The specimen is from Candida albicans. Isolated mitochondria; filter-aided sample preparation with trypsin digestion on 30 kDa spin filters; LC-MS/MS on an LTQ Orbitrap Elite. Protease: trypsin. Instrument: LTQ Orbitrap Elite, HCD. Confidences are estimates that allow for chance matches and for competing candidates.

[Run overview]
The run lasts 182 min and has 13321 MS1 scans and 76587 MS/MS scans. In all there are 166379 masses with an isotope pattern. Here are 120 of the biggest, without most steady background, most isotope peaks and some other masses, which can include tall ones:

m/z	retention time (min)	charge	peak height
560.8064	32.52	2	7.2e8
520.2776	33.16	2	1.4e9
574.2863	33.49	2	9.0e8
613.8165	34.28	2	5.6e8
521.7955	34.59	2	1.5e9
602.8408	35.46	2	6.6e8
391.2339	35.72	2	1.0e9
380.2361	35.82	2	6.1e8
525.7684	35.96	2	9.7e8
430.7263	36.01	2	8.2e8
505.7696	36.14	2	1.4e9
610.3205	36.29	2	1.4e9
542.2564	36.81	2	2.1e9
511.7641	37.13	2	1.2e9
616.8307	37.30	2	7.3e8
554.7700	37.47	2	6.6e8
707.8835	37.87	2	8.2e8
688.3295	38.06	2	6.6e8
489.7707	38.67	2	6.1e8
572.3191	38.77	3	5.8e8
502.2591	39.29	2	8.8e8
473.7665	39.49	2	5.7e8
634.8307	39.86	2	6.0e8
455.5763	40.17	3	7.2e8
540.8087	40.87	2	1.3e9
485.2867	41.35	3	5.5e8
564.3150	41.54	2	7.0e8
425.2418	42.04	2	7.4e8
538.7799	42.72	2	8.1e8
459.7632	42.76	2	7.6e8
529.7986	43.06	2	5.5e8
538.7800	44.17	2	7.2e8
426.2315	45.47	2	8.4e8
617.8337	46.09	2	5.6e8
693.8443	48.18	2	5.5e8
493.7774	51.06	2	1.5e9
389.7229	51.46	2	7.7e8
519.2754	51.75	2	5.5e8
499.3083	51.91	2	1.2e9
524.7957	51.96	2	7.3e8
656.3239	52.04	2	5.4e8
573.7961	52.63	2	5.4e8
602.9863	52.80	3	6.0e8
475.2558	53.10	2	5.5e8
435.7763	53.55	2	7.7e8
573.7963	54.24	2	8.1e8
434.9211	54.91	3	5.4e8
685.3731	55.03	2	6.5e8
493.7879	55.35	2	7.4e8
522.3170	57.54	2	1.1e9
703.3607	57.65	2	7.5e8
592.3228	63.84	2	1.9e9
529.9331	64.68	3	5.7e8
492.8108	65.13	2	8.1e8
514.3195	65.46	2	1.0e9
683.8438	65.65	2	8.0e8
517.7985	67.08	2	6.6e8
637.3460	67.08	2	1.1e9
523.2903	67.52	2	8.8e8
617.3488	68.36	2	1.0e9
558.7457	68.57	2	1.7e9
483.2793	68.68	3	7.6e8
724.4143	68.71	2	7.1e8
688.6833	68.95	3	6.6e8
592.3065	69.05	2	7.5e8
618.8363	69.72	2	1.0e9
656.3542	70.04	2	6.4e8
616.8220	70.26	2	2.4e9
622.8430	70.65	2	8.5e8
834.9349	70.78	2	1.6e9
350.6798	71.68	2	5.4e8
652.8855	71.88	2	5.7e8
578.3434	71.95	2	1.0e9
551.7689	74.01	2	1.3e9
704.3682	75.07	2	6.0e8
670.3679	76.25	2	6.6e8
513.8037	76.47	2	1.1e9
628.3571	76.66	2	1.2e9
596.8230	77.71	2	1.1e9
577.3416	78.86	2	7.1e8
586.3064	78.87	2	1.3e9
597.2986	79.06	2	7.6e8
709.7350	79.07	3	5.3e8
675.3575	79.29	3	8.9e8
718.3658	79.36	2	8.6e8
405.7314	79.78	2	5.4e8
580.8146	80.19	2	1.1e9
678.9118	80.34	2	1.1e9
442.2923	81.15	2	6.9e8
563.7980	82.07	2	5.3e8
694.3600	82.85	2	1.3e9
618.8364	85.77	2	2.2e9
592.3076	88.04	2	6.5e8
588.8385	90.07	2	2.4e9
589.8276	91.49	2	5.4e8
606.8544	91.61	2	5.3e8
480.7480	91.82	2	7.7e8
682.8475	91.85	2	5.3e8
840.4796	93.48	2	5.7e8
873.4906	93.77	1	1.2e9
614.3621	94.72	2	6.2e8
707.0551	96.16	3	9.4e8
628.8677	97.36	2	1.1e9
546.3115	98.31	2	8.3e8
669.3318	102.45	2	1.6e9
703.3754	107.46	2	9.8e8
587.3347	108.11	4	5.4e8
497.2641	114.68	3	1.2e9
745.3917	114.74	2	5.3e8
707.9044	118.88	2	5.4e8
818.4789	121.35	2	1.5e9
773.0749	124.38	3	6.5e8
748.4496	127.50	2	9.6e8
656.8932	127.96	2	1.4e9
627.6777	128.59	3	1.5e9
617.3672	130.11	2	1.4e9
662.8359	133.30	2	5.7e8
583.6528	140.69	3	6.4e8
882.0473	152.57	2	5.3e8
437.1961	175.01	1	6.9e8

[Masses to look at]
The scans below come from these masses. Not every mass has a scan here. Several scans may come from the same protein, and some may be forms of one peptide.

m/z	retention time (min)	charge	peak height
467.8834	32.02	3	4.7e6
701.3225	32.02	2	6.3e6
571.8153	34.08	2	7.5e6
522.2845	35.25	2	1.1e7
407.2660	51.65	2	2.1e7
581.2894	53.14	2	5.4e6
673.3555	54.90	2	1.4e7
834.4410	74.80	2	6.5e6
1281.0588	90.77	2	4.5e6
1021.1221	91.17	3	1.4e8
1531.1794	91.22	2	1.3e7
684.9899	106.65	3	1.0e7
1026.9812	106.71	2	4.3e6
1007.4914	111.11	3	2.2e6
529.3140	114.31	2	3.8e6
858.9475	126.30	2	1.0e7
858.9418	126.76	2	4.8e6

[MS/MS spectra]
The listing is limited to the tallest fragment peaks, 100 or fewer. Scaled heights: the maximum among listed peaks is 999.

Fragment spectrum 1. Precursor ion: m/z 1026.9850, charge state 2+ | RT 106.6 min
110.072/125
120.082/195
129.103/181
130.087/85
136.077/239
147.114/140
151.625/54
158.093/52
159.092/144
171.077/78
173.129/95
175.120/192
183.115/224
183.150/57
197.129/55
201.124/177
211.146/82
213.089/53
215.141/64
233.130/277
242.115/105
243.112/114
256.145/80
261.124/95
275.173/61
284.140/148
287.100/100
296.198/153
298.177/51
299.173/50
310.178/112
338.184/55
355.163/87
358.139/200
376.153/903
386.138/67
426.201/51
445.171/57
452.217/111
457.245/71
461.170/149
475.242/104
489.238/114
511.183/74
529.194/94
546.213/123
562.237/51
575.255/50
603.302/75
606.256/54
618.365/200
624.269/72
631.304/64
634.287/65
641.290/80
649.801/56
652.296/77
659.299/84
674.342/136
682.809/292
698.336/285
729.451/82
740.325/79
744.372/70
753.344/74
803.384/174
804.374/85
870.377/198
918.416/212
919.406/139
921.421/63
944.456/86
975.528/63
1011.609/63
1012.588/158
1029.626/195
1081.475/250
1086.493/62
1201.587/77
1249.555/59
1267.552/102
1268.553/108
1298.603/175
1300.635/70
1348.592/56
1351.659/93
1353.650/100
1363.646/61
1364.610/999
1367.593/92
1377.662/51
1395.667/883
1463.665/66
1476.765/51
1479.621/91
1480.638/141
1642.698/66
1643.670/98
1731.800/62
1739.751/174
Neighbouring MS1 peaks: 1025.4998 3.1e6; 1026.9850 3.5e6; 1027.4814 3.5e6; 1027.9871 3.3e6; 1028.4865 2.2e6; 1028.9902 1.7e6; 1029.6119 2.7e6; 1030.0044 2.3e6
Identified fragments: {"y1": 175.120, "y2": 338.184, "y3": 475.242, "y4": 603.302, "y5": 674.342, "y6": 803.384, "y7": 918.416, "y8": 1081.475, "y9": 1267.552, "y9^2+": 634.287, "y10": 1364.610, "y10^2+": 682.809, "y11": 1479.621, "y11^2+": 740.325, "y12": 1642.698, "y13": 1739.751, "y13^2+": 870.377, "b2": 201.124, "y1-NH3": 158.093, "y9-H2O": 1249.555, "b2-H2O": 183.115, "b3-H2O": 296.198, "a2": 173.129, "PYD internal": 376.153, "LPYD internal": 489.238, "immonium H": 110.072, "immonium Y": 136.077, "immonium W": 159.092, "y9 isotope": 1268.553}
Interpretation: VTLPYDPWYDEAQHYR
Posterior probability: 99%
Other possibilities: none in contention
Looks chimeric with: TSAGNDLPPQEAETWFYK (2+), giving y1 147.114, y2 310.178, y3 457.245, b7 659.299, y5 744.372, y7 944.456, y11 1395.667

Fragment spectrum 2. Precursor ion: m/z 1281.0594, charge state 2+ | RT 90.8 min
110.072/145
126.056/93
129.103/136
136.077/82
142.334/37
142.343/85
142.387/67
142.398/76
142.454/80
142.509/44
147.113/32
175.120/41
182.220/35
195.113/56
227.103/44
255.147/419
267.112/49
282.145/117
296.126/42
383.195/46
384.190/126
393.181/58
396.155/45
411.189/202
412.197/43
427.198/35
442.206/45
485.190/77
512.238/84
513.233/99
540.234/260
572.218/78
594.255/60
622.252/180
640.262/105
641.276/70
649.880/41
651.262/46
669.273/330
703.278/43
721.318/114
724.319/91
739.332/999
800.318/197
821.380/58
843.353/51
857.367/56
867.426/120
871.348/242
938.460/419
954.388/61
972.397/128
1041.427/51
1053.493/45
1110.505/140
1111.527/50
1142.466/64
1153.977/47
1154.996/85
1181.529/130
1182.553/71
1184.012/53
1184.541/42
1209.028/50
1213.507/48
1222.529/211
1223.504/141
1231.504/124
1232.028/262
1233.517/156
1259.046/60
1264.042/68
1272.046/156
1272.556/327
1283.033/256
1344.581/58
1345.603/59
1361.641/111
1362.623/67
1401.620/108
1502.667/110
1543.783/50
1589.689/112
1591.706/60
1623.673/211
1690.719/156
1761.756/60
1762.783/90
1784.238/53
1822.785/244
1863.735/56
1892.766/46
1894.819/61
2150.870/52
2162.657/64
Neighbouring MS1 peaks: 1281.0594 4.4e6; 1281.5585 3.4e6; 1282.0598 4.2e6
Identified fragments: {"y2": 255.147, "y3": 384.190, "y4": 513.233, "y6": 739.332, "y7": 867.426, "y8": 938.460, "y9": 1053.493, "y10": 1110.505, "y11": 1181.529, "y12": 1344.581, "y13": 1401.620, "y14": 1502.667, "y15": 1589.689, "y22^2+": 1184.012, "b2": 195.113, "b3": 282.145, "b4": 411.189, "b5": 540.234, "b6": 669.273, "b7": 800.318, "b8": 871.348, "b9": 972.397, "b16": 1623.673, "b18": 1822.785, "b22^2+": 1153.977, "b23^2+": 1222.529, "y6-H2O": 721.318, "y23-H2O^2+": 1223.504, "b4-H2O": 393.181, "b6-H2O": 651.262, "b9-H2O": 954.388, "b10-H2O": 1041.427, "b11-H2O": 1142.466, "b23-H2O^2+": 1213.507, "a4": 383.195, "a5": 512.238, "a6": 641.276, "a8": 843.353, "parent-H2O^2+": 1272.046, "parent-NH3^2+": 1272.556, "PE internal": 227.103, "EEH internal": 396.155, "PEEE internal": 485.190, "PSEEE internal": 572.218, "PEEEH internal": 622.252, "immonium H": 110.072, "immonium Y": 136.077}
Interpretation: PPSEEEMATSTGYAGDAKPEEEHV
Posterior probability: 99%
Other possibilities: none in contention

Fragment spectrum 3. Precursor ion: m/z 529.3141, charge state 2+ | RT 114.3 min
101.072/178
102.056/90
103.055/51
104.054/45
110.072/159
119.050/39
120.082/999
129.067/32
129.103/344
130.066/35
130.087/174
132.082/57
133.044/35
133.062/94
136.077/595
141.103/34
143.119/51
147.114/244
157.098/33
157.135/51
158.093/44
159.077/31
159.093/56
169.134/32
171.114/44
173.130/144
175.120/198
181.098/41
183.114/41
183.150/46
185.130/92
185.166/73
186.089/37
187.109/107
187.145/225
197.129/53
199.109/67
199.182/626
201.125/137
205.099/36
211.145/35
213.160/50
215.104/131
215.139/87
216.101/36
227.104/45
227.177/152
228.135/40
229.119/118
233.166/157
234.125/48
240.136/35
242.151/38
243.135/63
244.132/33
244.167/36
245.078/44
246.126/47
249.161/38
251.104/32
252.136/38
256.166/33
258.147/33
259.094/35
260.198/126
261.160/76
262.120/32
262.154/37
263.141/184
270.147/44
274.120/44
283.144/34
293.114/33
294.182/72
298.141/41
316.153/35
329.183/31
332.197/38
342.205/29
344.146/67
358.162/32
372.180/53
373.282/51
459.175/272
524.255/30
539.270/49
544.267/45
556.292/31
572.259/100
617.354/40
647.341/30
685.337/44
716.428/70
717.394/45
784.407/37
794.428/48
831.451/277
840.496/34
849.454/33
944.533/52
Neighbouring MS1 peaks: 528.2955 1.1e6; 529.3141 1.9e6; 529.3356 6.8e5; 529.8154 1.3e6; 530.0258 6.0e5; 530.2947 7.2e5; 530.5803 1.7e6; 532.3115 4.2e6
Identified fragments: {"y1": 147.114, "y2": 260.198, "y3": 373.282, "y5": 617.354, "y6": 716.428, "y7": 831.451, "y8": 944.533, "b2": 227.177, "b3": 342.205, "y1-H2O": 129.103, "y1-NH3": 130.087, "a2": 199.182, "DVE internal": 344.146, "EDI internal": 358.162, "DVED internal": 459.175, "immonium E": 102.056}
Interpretation: LIDVEDIIK
Posterior probability: 95%
Other possibilities: none in contention

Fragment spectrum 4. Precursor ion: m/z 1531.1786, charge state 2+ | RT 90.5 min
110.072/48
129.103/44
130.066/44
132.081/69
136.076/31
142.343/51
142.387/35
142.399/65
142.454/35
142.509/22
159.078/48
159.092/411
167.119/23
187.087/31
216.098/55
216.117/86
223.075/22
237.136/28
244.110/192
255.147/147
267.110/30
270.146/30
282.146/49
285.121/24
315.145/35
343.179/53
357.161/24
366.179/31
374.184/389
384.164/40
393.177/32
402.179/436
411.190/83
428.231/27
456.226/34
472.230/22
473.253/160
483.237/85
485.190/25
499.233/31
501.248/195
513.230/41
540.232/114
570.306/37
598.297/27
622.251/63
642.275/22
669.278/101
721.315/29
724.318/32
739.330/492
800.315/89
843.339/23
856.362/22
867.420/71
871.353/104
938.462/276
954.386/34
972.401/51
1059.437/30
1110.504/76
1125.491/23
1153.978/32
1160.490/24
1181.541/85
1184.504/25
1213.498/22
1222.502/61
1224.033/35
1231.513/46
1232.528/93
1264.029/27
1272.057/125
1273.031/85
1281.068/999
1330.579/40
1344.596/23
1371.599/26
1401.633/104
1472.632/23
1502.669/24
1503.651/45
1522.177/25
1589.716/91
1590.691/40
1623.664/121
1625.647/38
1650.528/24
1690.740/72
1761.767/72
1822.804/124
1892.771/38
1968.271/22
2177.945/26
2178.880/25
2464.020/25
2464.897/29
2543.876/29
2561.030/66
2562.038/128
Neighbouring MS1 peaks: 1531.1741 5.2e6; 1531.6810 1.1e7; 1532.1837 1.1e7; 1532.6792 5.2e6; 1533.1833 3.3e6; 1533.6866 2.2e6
Relative to scan 2, this peptide measures about 500.24 Da heavier. The peaks in common include that scan's y7, y8, y10, y11, y12, y13, y14 and y15. Moved by the same mass: that scan's b8 to 1371.599 (b13 here), b9 to 1472.632 (b14 here).
Identified fragments: {"y2": 255.147, "y4": 513.230, "y5": 642.275, "y6": 739.330, "y7": 867.420, "y8": 938.462, "y10": 1110.504, "y11": 1181.541, "y12": 1344.596, "y13": 1401.633, "y14": 1502.669, "y15": 1589.716, "y16": 1690.740, "y17": 1761.767, "y23": 2464.020, "y23^2+": 1232.528, "y24^2+": 1281.068, "y25^2+": 1330.579, "b2": 159.078, "b3": 216.098, "b4": 402.179, "b5": 501.248, "b6": 598.297, "b13": 1371.599, "b14": 1472.632, "y2-H2O": 237.136, "y3-H2O": 366.179, "y6-H2O": 721.315, "y23-NH3^2+": 1224.033, "y24-H2O^2+": 1272.057, "b4-H2O": 384.164, "b5-H2O": 483.237, "a4": 374.184, "a5": 473.253, "a6": 570.306, "parent-H2O^2+": 1522.177, "GW internal": 244.110, "EH internal": 267.110, "PPS internal": 282.146, "AGW internal": 315.145, "GWV internal": 343.179, "TGYA internal": 393.177, "PPSE internal": 411.190, "PEEE internal": 485.190, "PPSEE internal": 540.232, "PEEEH internal": 622.251, "PPSEEE internal": 669.278, "immonium H": 110.072, "immonium Y": 136.076, "immonium W": 159.092}
Interpretation: SAGWVPPSEEEMATSTGYAGDAKPEEEHV
Posterior probability: 99%
Other possibilities: none in contention

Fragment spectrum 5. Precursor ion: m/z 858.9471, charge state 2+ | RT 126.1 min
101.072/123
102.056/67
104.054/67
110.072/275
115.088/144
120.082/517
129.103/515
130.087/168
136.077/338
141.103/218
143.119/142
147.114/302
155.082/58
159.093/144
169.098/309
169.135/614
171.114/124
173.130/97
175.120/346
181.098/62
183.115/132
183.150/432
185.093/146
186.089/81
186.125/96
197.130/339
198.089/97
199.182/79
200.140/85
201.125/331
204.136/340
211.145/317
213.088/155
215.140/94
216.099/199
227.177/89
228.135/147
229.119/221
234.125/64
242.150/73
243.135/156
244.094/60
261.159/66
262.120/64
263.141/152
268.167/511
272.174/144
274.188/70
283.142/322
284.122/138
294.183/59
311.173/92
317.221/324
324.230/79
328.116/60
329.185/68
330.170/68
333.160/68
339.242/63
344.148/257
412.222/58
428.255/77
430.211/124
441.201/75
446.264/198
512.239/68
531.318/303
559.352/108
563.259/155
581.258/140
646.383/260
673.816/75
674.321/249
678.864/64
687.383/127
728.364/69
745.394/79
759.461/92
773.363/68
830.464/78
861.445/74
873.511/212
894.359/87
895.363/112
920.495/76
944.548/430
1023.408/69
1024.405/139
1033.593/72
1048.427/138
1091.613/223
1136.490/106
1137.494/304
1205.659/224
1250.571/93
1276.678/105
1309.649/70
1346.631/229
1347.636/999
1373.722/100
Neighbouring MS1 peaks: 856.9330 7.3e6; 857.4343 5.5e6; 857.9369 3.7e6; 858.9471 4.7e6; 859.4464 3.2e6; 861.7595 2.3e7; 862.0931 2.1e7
Identified fragments: {"y1": 147.114, "y2": 204.136, "y3": 317.221, "y4": 446.264, "y5": 559.352, "y6": 646.383, "y7": 759.461, "y8": 873.511, "y9": 944.548, "y10": 1091.613, "y11": 1205.659, "y13^2+": 687.383, "b2": 229.119, "b3": 344.148, "b4": 441.201, "b5": 512.239, "y1-H2O": 129.103, "y1-NH3": 130.087, "y2-H2O": 186.125, "y4-H2O": 428.255, "y13-NH3^2+": 678.864, "a2": 201.125, "PAN internal": 283.142, "DDP internal": 328.116, "SLE internal": 330.170, "ANF internal": 333.160, "PANF internal": 430.211, "immonium E": 102.056, "immonium F": 120.082}
Interpretation: IDDPANFANLSLELGK
Posterior probability: 99%
Other possibilities: none in contention

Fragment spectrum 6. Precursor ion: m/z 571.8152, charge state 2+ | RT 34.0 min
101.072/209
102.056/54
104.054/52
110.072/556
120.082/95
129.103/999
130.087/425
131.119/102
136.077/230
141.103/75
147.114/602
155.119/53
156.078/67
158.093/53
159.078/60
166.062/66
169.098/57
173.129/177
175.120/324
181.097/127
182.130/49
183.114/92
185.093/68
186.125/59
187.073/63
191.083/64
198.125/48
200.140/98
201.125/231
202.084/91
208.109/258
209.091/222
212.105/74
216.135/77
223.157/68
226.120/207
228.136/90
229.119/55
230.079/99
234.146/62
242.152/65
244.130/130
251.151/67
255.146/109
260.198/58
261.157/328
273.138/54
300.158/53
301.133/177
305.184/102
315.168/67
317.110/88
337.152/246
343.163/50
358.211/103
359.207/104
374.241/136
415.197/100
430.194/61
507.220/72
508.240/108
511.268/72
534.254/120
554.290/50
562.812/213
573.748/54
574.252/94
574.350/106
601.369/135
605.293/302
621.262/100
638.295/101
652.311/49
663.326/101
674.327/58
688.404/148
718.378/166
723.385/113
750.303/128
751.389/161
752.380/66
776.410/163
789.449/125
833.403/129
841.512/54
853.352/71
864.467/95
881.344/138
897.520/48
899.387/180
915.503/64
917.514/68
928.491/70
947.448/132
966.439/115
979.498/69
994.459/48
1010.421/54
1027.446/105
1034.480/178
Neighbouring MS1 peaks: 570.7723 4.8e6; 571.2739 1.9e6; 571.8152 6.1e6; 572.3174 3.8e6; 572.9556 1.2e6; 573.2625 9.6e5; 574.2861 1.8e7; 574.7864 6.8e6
Identified fragments: {"y1": 147.114, "y2": 261.157, "y3": 374.241, "y6": 601.369, "y7": 688.404, "y8": 789.449, "y9": 917.514, "b2": 226.120, "y1-H2O": 129.103, "y1-NH3": 130.087, "y2-NH3": 244.130, "b2-H2O": 208.109, "b2-NH3": 209.091, "b3-NH3": 337.152, "b7-H2O": 638.295, "b9-H2O": 864.467, "b10-NH3": 979.498, "a1": 101.072, "a2": 198.125, "parent-H2O^2+": 562.812, "SGG internal": 202.084, "GGI internal": 228.136, "SGGI internal": 315.168}
Interpretation: QPQTSGGILNK
Posterior probability: 99%
Other possibilities: none in contention

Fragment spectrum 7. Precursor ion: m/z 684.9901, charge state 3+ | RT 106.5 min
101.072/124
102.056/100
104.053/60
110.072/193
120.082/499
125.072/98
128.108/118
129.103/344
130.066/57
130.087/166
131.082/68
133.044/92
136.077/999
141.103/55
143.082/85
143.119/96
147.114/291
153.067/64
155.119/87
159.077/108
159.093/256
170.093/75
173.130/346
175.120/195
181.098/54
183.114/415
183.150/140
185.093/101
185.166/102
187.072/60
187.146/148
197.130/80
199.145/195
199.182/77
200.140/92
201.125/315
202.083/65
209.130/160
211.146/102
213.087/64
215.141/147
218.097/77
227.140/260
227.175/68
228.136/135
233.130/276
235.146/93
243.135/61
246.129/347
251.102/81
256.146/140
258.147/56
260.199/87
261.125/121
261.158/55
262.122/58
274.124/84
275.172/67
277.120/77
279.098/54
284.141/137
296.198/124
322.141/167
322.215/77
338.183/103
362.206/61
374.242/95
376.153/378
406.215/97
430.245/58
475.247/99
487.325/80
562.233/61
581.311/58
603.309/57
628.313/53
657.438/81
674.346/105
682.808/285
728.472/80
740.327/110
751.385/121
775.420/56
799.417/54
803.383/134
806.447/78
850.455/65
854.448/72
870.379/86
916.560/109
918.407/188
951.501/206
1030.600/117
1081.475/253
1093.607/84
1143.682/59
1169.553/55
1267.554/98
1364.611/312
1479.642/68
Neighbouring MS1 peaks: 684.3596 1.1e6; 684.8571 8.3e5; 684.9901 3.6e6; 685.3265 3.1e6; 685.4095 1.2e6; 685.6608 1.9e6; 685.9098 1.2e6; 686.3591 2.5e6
Same neutral mass as scan 1, at another charge and at about the same time. Recurring here: scan 1's y7, y8, y9, y10, y10^2+, y11, y11^2+ and y13^2+.
Identified fragments: {"y1": 175.120, "y2": 338.183, "y3": 475.247, "y4": 603.309, "y5": 674.346, "y6": 803.383, "y7": 918.407, "y8": 1081.475, "y9": 1267.554, "y10": 1364.611, "y10^2+": 682.808, "y11": 1479.642, "y11^2+": 740.327, "y13^2+": 870.379, "b2": 201.125, "b2-H2O": 183.114, "b3-H2O": 296.198, "a2": 173.130, "PYD internal": 376.153, "YDPW internal": 562.233, "immonium Q": 101.072, "immonium E": 102.056, "immonium H": 110.072, "immonium Y": 136.077, "immonium W": 159.093}
Interpretation: VTLPYDPWYDEAQHYR
Posterior probability: 99%
Other possibilities: none in contention

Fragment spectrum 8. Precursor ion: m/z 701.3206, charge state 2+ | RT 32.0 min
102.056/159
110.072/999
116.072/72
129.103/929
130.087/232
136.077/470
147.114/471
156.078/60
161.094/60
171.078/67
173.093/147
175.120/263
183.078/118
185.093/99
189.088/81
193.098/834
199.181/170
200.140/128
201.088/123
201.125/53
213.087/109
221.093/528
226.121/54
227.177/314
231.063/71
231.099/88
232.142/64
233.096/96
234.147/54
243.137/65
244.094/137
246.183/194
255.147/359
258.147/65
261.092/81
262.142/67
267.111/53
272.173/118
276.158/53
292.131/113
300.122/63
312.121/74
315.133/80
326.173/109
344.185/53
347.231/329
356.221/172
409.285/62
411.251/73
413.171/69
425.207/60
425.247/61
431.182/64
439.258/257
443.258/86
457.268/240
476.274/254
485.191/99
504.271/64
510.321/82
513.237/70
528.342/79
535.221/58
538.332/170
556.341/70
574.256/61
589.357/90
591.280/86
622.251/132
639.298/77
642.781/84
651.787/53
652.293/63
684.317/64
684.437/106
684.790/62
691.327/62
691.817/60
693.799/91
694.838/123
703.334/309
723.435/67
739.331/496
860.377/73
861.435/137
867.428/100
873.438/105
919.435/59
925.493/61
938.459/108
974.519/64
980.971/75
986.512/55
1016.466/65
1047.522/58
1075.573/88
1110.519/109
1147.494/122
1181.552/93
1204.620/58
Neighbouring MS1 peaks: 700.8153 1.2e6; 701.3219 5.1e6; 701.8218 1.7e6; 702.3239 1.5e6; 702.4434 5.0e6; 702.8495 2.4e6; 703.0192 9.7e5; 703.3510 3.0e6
Against scan 2, the neutral mass is about 1159.48 Da lighter. Recurring here: that scan's y2, y4, y6, y7, y8, y10 and y11. Shifted by that mass, divided by the ion's charge: scan 2's b23^2+ to 642.781 (b12^2+ here).
Identified fragments: {"y2": 255.147, "y4": 513.237, "y6": 739.331, "y7": 867.428, "y8": 938.459, "y10": 1110.519, "y11": 1181.552, "y11^2+": 591.280, "b2": 221.093, "b3": 292.131, "b6": 535.221, "b11": 1147.494, "b11^2+": 574.256, "b12^2+": 642.781, "y7-H2O^2+": 425.207, "a2": 193.098, "AGD internal": 244.094, "AGDA internal": 315.133, "PEEE internal": 485.191, "PEEEH internal": 622.251, "immonium E": 102.056, "immonium H": 110.072, "immonium Y": 136.077}
Interpretation: GYAGDAKPEEEHV
Posterior probability: 99%
Other possibilities: none in contention

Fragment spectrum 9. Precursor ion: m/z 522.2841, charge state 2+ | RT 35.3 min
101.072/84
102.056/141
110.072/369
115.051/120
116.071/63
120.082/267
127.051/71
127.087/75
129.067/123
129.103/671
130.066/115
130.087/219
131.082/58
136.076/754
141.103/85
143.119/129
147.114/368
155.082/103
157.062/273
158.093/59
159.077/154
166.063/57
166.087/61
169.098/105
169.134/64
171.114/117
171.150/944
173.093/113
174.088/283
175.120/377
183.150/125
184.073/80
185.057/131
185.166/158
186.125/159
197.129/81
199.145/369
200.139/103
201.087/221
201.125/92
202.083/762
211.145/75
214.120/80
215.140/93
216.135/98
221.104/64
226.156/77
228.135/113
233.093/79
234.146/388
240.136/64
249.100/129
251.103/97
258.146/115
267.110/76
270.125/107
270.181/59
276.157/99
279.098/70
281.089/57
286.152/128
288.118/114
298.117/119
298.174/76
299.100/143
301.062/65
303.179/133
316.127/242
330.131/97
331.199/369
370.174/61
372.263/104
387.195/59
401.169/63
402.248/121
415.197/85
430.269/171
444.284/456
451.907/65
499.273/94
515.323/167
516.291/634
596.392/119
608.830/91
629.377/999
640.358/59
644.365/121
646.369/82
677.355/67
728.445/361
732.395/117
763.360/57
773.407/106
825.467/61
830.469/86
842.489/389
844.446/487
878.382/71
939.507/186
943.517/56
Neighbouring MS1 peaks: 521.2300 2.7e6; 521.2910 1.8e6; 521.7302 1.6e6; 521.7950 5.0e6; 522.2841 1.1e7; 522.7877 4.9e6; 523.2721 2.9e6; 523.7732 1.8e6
Identified fragments: {"y1": 175.120, "y2": 303.179, "y3": 402.248, "y4": 516.291, "y5": 629.377, "y6": 728.445, "y7": 842.489, "b2": 202.083, "b3": 316.127, "b4": 415.197, "y1-NH3": 158.093, "y2-NH3": 286.152, "y7-NH3": 825.467, "b2-H2O": 184.073, "b2-NH3": 185.057, "b3-H2O": 298.117, "b3-NH3": 299.100, "a2": 174.088, "immonium Q": 101.072}
Interpretation: NSNVINVQR
Posterior probability: 99%
Other possibilities: none in contention
Looks chimeric with: VVAEEAPISK (2+), giving y1 147.114, b2 199.145, y2 234.146, b3 270.181, y4 444.284, y5 515.323, y6 644.365, y7 773.407, y8 844.446, y9 943.517

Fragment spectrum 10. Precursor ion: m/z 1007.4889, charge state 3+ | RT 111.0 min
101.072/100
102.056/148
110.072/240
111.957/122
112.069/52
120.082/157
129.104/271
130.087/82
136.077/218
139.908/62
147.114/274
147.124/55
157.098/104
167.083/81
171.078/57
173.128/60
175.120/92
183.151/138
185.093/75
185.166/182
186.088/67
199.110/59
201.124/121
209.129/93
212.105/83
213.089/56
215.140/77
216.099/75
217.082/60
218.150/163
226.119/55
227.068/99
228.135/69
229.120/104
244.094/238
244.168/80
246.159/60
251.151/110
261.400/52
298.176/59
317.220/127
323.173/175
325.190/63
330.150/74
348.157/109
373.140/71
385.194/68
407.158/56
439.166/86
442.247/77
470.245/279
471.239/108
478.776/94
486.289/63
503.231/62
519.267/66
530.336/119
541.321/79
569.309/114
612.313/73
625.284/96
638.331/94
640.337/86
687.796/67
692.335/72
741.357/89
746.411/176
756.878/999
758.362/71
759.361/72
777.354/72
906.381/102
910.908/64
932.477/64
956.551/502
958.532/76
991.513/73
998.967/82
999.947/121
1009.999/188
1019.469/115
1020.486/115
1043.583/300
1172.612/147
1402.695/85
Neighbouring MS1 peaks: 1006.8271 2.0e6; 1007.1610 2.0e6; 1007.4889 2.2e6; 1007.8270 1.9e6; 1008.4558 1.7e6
Identified fragments: {"y1": 147.114, "y2": 218.150, "y3": 317.220, "y5": 530.336, "y7": 746.411, "y9": 956.551, "y9^2+": 478.776, "y10": 1043.583, "y11": 1172.612, "y1-H2O": 129.104, "y1-NH3": 130.087, "y2-NH3": 201.124, "a2": 185.166, "SPL internal": 298.176, "PSY internal": 348.157, "EDQ internal": 373.140, "PLTDNV internal": 640.337, "immonium Q": 101.072, "immonium E": 102.056, "immonium Y": 136.077}
Interpretation: LVPSYAGATEEIEN(deam)EDQESPLTDNVVAK at M+1
Posterior probability: 45%
Other possibilities: LVPSYAGATEEIENEDQESPLTDNVVAK at M+2 (40%); LVPSYAGATEEIENEDQ(deam)ESPLTDNVVAK at M+1 (5%)
The extra dalton could be deamidation or an isotope peak.

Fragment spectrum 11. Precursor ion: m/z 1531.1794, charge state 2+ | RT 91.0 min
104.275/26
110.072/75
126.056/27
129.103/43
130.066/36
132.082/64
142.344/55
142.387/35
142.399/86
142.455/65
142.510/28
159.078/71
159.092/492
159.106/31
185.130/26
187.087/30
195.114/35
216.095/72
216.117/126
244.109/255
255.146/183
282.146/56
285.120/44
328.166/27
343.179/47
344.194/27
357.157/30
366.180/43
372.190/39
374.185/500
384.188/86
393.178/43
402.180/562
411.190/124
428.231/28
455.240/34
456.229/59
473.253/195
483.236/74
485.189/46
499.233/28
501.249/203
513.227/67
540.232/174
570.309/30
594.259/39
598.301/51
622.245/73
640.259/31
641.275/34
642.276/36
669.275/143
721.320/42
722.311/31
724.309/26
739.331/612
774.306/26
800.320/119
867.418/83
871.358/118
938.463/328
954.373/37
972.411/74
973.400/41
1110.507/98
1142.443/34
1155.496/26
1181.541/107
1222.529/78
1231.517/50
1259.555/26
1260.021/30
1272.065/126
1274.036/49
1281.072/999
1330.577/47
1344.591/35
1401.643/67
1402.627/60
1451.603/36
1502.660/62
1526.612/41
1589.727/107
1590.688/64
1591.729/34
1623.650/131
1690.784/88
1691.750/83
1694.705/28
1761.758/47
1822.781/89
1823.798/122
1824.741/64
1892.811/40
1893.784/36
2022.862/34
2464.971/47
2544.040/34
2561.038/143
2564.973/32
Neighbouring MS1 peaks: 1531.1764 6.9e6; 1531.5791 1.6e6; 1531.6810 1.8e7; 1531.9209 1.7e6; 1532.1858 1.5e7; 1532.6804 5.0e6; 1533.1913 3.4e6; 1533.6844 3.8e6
Same precursor as scan 4. Recurring here: that scan's y11, y12, y13, y14, y15, y17, y24^2+ and y25^2+.
Identified fragments: {"y2": 255.146, "y3": 384.188, "y4": 513.227, "y5": 642.276, "y6": 739.331, "y7": 867.418, "y8": 938.463, "y10": 1110.507, "y11": 1181.541, "y12": 1344.591, "y13": 1401.643, "y14": 1502.660, "y15": 1589.727, "y16": 1690.784, "y17": 1761.758, "y18": 1892.811, "y24^2+": 1281.072, "y25^2+": 1330.577, "b2": 159.078, "b3": 216.095, "b4": 402.180, "b5": 501.249, "b6": 598.301, "y3-H2O": 366.180, "y6-H2O": 721.320, "y24-NH3": 2544.040, "y24-H2O^2+": 1272.065, "b5-H2O": 483.236, "a4": 374.185, "a5": 473.253, "a6": 570.309, "PP internal": 195.114, "GW internal": 244.109, "PPS internal": 282.146, "GWV internal": 343.179, "GDAK internal": 372.190, "TGYA internal": 393.178, "PPSE internal": 411.190, "PEEE internal": 485.189, "PPSEE internal": 540.232, "PEEEH internal": 622.245, "PPSEEE internal": 669.275, "immonium H": 110.072, "immonium W": 159.092}
Interpretation: SAGWVPPSEEEMATSTGYAGDAKPEEEHV
Posterior probability: 99%
Other possibilities: none in contention

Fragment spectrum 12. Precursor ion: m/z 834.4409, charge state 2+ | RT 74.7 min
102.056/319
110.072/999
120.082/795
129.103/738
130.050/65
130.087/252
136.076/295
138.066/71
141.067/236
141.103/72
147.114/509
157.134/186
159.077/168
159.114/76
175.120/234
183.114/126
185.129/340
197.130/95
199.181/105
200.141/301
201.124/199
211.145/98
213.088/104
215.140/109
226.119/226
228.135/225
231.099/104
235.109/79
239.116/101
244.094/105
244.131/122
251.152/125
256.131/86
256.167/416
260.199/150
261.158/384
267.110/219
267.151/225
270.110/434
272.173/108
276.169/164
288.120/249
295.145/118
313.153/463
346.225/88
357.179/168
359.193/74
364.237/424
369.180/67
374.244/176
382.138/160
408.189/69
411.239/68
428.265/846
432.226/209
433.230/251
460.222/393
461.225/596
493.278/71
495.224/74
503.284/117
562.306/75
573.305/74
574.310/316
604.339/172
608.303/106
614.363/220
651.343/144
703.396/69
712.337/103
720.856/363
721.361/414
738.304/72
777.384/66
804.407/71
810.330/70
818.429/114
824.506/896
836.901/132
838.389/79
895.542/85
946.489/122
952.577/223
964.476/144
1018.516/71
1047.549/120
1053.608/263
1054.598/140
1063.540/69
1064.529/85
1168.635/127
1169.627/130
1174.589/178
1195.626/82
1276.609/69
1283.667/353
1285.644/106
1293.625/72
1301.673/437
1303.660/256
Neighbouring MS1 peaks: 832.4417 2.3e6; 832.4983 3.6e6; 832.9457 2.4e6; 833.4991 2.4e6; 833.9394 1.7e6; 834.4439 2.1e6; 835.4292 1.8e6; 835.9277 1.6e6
Identified fragments: {"y1": 147.114, "y2": 261.158, "y3": 374.244, "y4": 503.284, "y5": 604.339, "y6": 703.396, "y8": 946.489, "y10": 1174.589, "y11": 1303.660, "y12^2+": 720.856, "y13^2+": 777.384, "b3": 364.237, "b4": 493.278, "b5": 608.303, "b8": 964.476, "b9": 1063.540, "b11": 1293.625, "y1-H2O": 129.103, "y1-NH3": 130.087, "y2-NH3": 244.131, "y11-H2O": 1285.644, "y12-NH3^2+": 712.337, "b3-H2O": 346.225, "b11-NH3": 1276.609, "a2": 199.181, "LNE internal": 357.179, "HED internal": 382.138, "LHED internal": 495.224, "immonium E": 102.056, "immonium H": 110.072, "y12^2+ isotope": 721.361}
Interpretation: LLHEDLNEVTELNK at M+1
Posterior probability: 99%
Other possibilities: none in contention

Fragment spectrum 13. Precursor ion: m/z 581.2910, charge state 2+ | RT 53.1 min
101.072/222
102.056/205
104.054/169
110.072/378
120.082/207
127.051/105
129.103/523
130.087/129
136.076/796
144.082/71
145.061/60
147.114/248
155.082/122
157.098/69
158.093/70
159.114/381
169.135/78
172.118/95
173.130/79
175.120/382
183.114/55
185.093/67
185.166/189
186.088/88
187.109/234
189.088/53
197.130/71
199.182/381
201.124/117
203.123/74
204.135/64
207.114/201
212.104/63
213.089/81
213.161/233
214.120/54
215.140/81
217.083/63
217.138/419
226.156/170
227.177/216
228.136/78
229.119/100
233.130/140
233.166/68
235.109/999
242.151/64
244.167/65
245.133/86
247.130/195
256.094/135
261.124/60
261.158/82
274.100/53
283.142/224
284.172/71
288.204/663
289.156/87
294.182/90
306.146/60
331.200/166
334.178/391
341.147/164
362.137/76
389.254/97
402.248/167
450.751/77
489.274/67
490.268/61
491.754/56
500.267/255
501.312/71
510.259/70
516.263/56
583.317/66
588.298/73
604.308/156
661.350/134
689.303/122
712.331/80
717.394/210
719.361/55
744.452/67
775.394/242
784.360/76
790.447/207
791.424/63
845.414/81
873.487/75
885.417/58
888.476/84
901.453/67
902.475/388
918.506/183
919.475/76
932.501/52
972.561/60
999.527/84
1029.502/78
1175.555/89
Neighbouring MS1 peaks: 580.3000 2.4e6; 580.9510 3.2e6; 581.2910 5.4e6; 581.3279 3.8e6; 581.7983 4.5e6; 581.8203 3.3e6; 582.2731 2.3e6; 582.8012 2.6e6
Identified fragments: {"y1": 175.120, "y2": 288.204, "y4": 402.248, "y5": 501.312, "y6": 661.350, "y7": 775.394, "y8": 888.476, "b2": 145.061, "y1-NH3": 158.093, "b2-H2O": 127.051, "b3-H2O": 256.094, "immonium E": 102.056}
Interpretation: GSELNC(cam)VGGLR
Posterior probability: 90%
Other possibilities: none in contention

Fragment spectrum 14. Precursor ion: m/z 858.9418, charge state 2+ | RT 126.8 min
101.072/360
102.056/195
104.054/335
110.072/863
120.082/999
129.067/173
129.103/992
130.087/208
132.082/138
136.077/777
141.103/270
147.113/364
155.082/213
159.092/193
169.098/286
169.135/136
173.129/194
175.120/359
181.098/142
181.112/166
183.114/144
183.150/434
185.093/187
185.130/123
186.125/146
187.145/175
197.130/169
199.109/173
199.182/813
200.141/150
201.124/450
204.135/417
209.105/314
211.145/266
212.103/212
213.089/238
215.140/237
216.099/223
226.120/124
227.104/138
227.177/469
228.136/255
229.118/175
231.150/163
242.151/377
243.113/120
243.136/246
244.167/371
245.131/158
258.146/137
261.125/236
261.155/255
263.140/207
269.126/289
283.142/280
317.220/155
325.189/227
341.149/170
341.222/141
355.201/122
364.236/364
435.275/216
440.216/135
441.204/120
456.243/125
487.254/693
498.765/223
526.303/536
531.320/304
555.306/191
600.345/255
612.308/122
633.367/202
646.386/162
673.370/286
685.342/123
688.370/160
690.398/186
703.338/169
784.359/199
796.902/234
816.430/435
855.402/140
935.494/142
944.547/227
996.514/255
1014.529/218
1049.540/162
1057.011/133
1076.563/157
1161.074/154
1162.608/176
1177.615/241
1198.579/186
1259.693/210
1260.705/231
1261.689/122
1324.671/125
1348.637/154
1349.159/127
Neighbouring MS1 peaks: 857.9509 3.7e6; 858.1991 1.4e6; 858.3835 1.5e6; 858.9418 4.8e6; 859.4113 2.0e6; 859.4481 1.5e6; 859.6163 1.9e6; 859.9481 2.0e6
Same precursor as scan 5. The peaks in common include that scan's b2, b4, y1, y2, y3, y6 and y9.
Identified fragments: {"y1": 147.113, "y2": 204.135, "y3": 317.220, "y6": 646.386, "y9": 944.547, "b2": 229.118, "b4": 441.204, "y1-H2O": 129.103, "y1-NH3": 130.087, "y2-H2O": 186.125, "a2": 201.124, "immonium E": 102.056, "immonium F": 120.082}
Interpretation: IDDPANFANLSLELGK
Posterior probability: 90%
Other possibilities: none in contention

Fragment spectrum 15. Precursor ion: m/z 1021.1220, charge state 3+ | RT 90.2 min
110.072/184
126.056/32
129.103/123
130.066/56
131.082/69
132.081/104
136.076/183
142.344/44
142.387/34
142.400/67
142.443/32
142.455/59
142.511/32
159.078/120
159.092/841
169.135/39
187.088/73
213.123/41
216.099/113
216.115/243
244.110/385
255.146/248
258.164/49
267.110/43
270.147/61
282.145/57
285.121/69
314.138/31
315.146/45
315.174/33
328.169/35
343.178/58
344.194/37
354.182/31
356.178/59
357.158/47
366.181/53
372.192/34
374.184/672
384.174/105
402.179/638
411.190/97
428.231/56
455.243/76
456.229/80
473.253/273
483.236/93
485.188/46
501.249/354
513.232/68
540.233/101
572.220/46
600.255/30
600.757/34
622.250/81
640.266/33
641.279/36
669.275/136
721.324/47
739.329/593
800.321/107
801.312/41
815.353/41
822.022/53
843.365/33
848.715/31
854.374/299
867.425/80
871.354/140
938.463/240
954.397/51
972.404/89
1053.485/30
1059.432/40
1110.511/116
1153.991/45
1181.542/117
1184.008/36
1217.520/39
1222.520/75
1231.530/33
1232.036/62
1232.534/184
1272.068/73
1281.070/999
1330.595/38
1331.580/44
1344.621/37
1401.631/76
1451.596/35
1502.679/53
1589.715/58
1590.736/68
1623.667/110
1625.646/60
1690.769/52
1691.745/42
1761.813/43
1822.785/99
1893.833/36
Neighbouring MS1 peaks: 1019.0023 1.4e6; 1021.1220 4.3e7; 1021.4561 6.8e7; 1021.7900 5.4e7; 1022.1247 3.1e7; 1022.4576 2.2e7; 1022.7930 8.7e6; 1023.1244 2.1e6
The same neutral mass as scan 11, in a different charge state. The peaks in common include scan 11's y10, y11, y13, y14, y15, y16, y24^2+ and y25^2+.
Identified fragments: {"y2": 255.146, "y4": 513.232, "y6": 739.329, "y7": 867.425, "y8": 938.463, "y9": 1053.485, "y10": 1110.511, "y11": 1181.542, "y12": 1344.621, "y13": 1401.631, "y14": 1502.679, "y15": 1589.715, "y16": 1690.769, "y17": 1761.813, "y22^2+": 1184.008, "y23^2+": 1232.534, "y24^2+": 1281.070, "y25^2+": 1330.595, "b2": 159.078, "b3": 216.099, "b4": 402.179, "b5": 501.249, "y3-H2O": 366.181, "y6-H2O": 721.324, "b5-H2O": 483.236, "a2": 131.082, "a4": 374.184, "a5": 473.253, "GW-CO internal": 216.115, "GW internal": 244.110, "EH internal": 267.110, "PPS internal": 282.145, "PSE internal": 314.138, "AGW internal": 315.146, "GWV internal": 343.178, "GDAK internal": 372.192, "PPSE internal": 411.190, "PEEE internal": 485.188, "PPSEE internal": 540.233, "PSEEE internal": 572.220, "PEEEH internal": 622.250, "PPSEEE internal": 669.275, "immonium H": 110.072, "immonium Y": 136.076, "immonium W": 159.092}
Interpretation: SAGWVPPSEEEMATSTGYAGDAKPEEEHV
Posterior probability: 99%
Other possibilities: none in contention

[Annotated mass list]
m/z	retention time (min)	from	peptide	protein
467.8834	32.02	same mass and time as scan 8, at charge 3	GYAGDAKPEEEHV	HGT7
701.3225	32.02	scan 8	GYAGDAKPEEEHV	HGT7
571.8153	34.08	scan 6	QPQTSGGILNK	MGR1
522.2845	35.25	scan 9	NSNVINVQR	MGR1
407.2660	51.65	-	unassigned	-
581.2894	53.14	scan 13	GSELNC(cam)VGGLR	HIS5
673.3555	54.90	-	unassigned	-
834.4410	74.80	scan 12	LLHEDLNEVTELNK at M+1	MGR1
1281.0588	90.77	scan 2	PPSEEEMATSTGYAGDAKPEEEHV	HGT7
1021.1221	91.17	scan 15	SAGWVPPSEEEMATSTGYAGDAKPEEEHV	HGT7
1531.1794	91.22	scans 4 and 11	SAGWVPPSEEEMATSTGYAGDAKPEEEHV	HGT7
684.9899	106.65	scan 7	VTLPYDPWYDEAQHYR	MGR1
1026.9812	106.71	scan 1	VTLPYDPWYDEAQHYR	MGR1
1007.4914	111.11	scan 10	LVPSYAGATEEIEN(deam)EDQESPLTDNVVAK at M+1 (uncertain)	MGR1
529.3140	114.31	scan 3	LIDVEDIIK	HIS5
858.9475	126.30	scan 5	IDDPANFANLSLELGK	MGR1
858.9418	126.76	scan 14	IDDPANFANLSLELGK	MGR1

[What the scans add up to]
- Scans 1, 5, 6, 7, 9, 10, 12 and 14: 6 peptides of Mitochondrial inner membrane i-AAA protease complex subunit MGR1 (MGR1, Q5AHC2). These scans cover residues 146-161, 206-241, 266-279 and 339-366 of its 368 residues.
- Scans 2, 4, 8, 11 and 15: 3 peptides of Hgt7p (HGT7, A0A1D8PG81). These scans cover residues 518-546 of its 546 residues.
- Scans 3 and 13: 2 peptides of histidinol-phosphate transaminase (HIS5, A0A1D8PL37). These scans cover residues 178-186 and 354-364 of its 389 residues.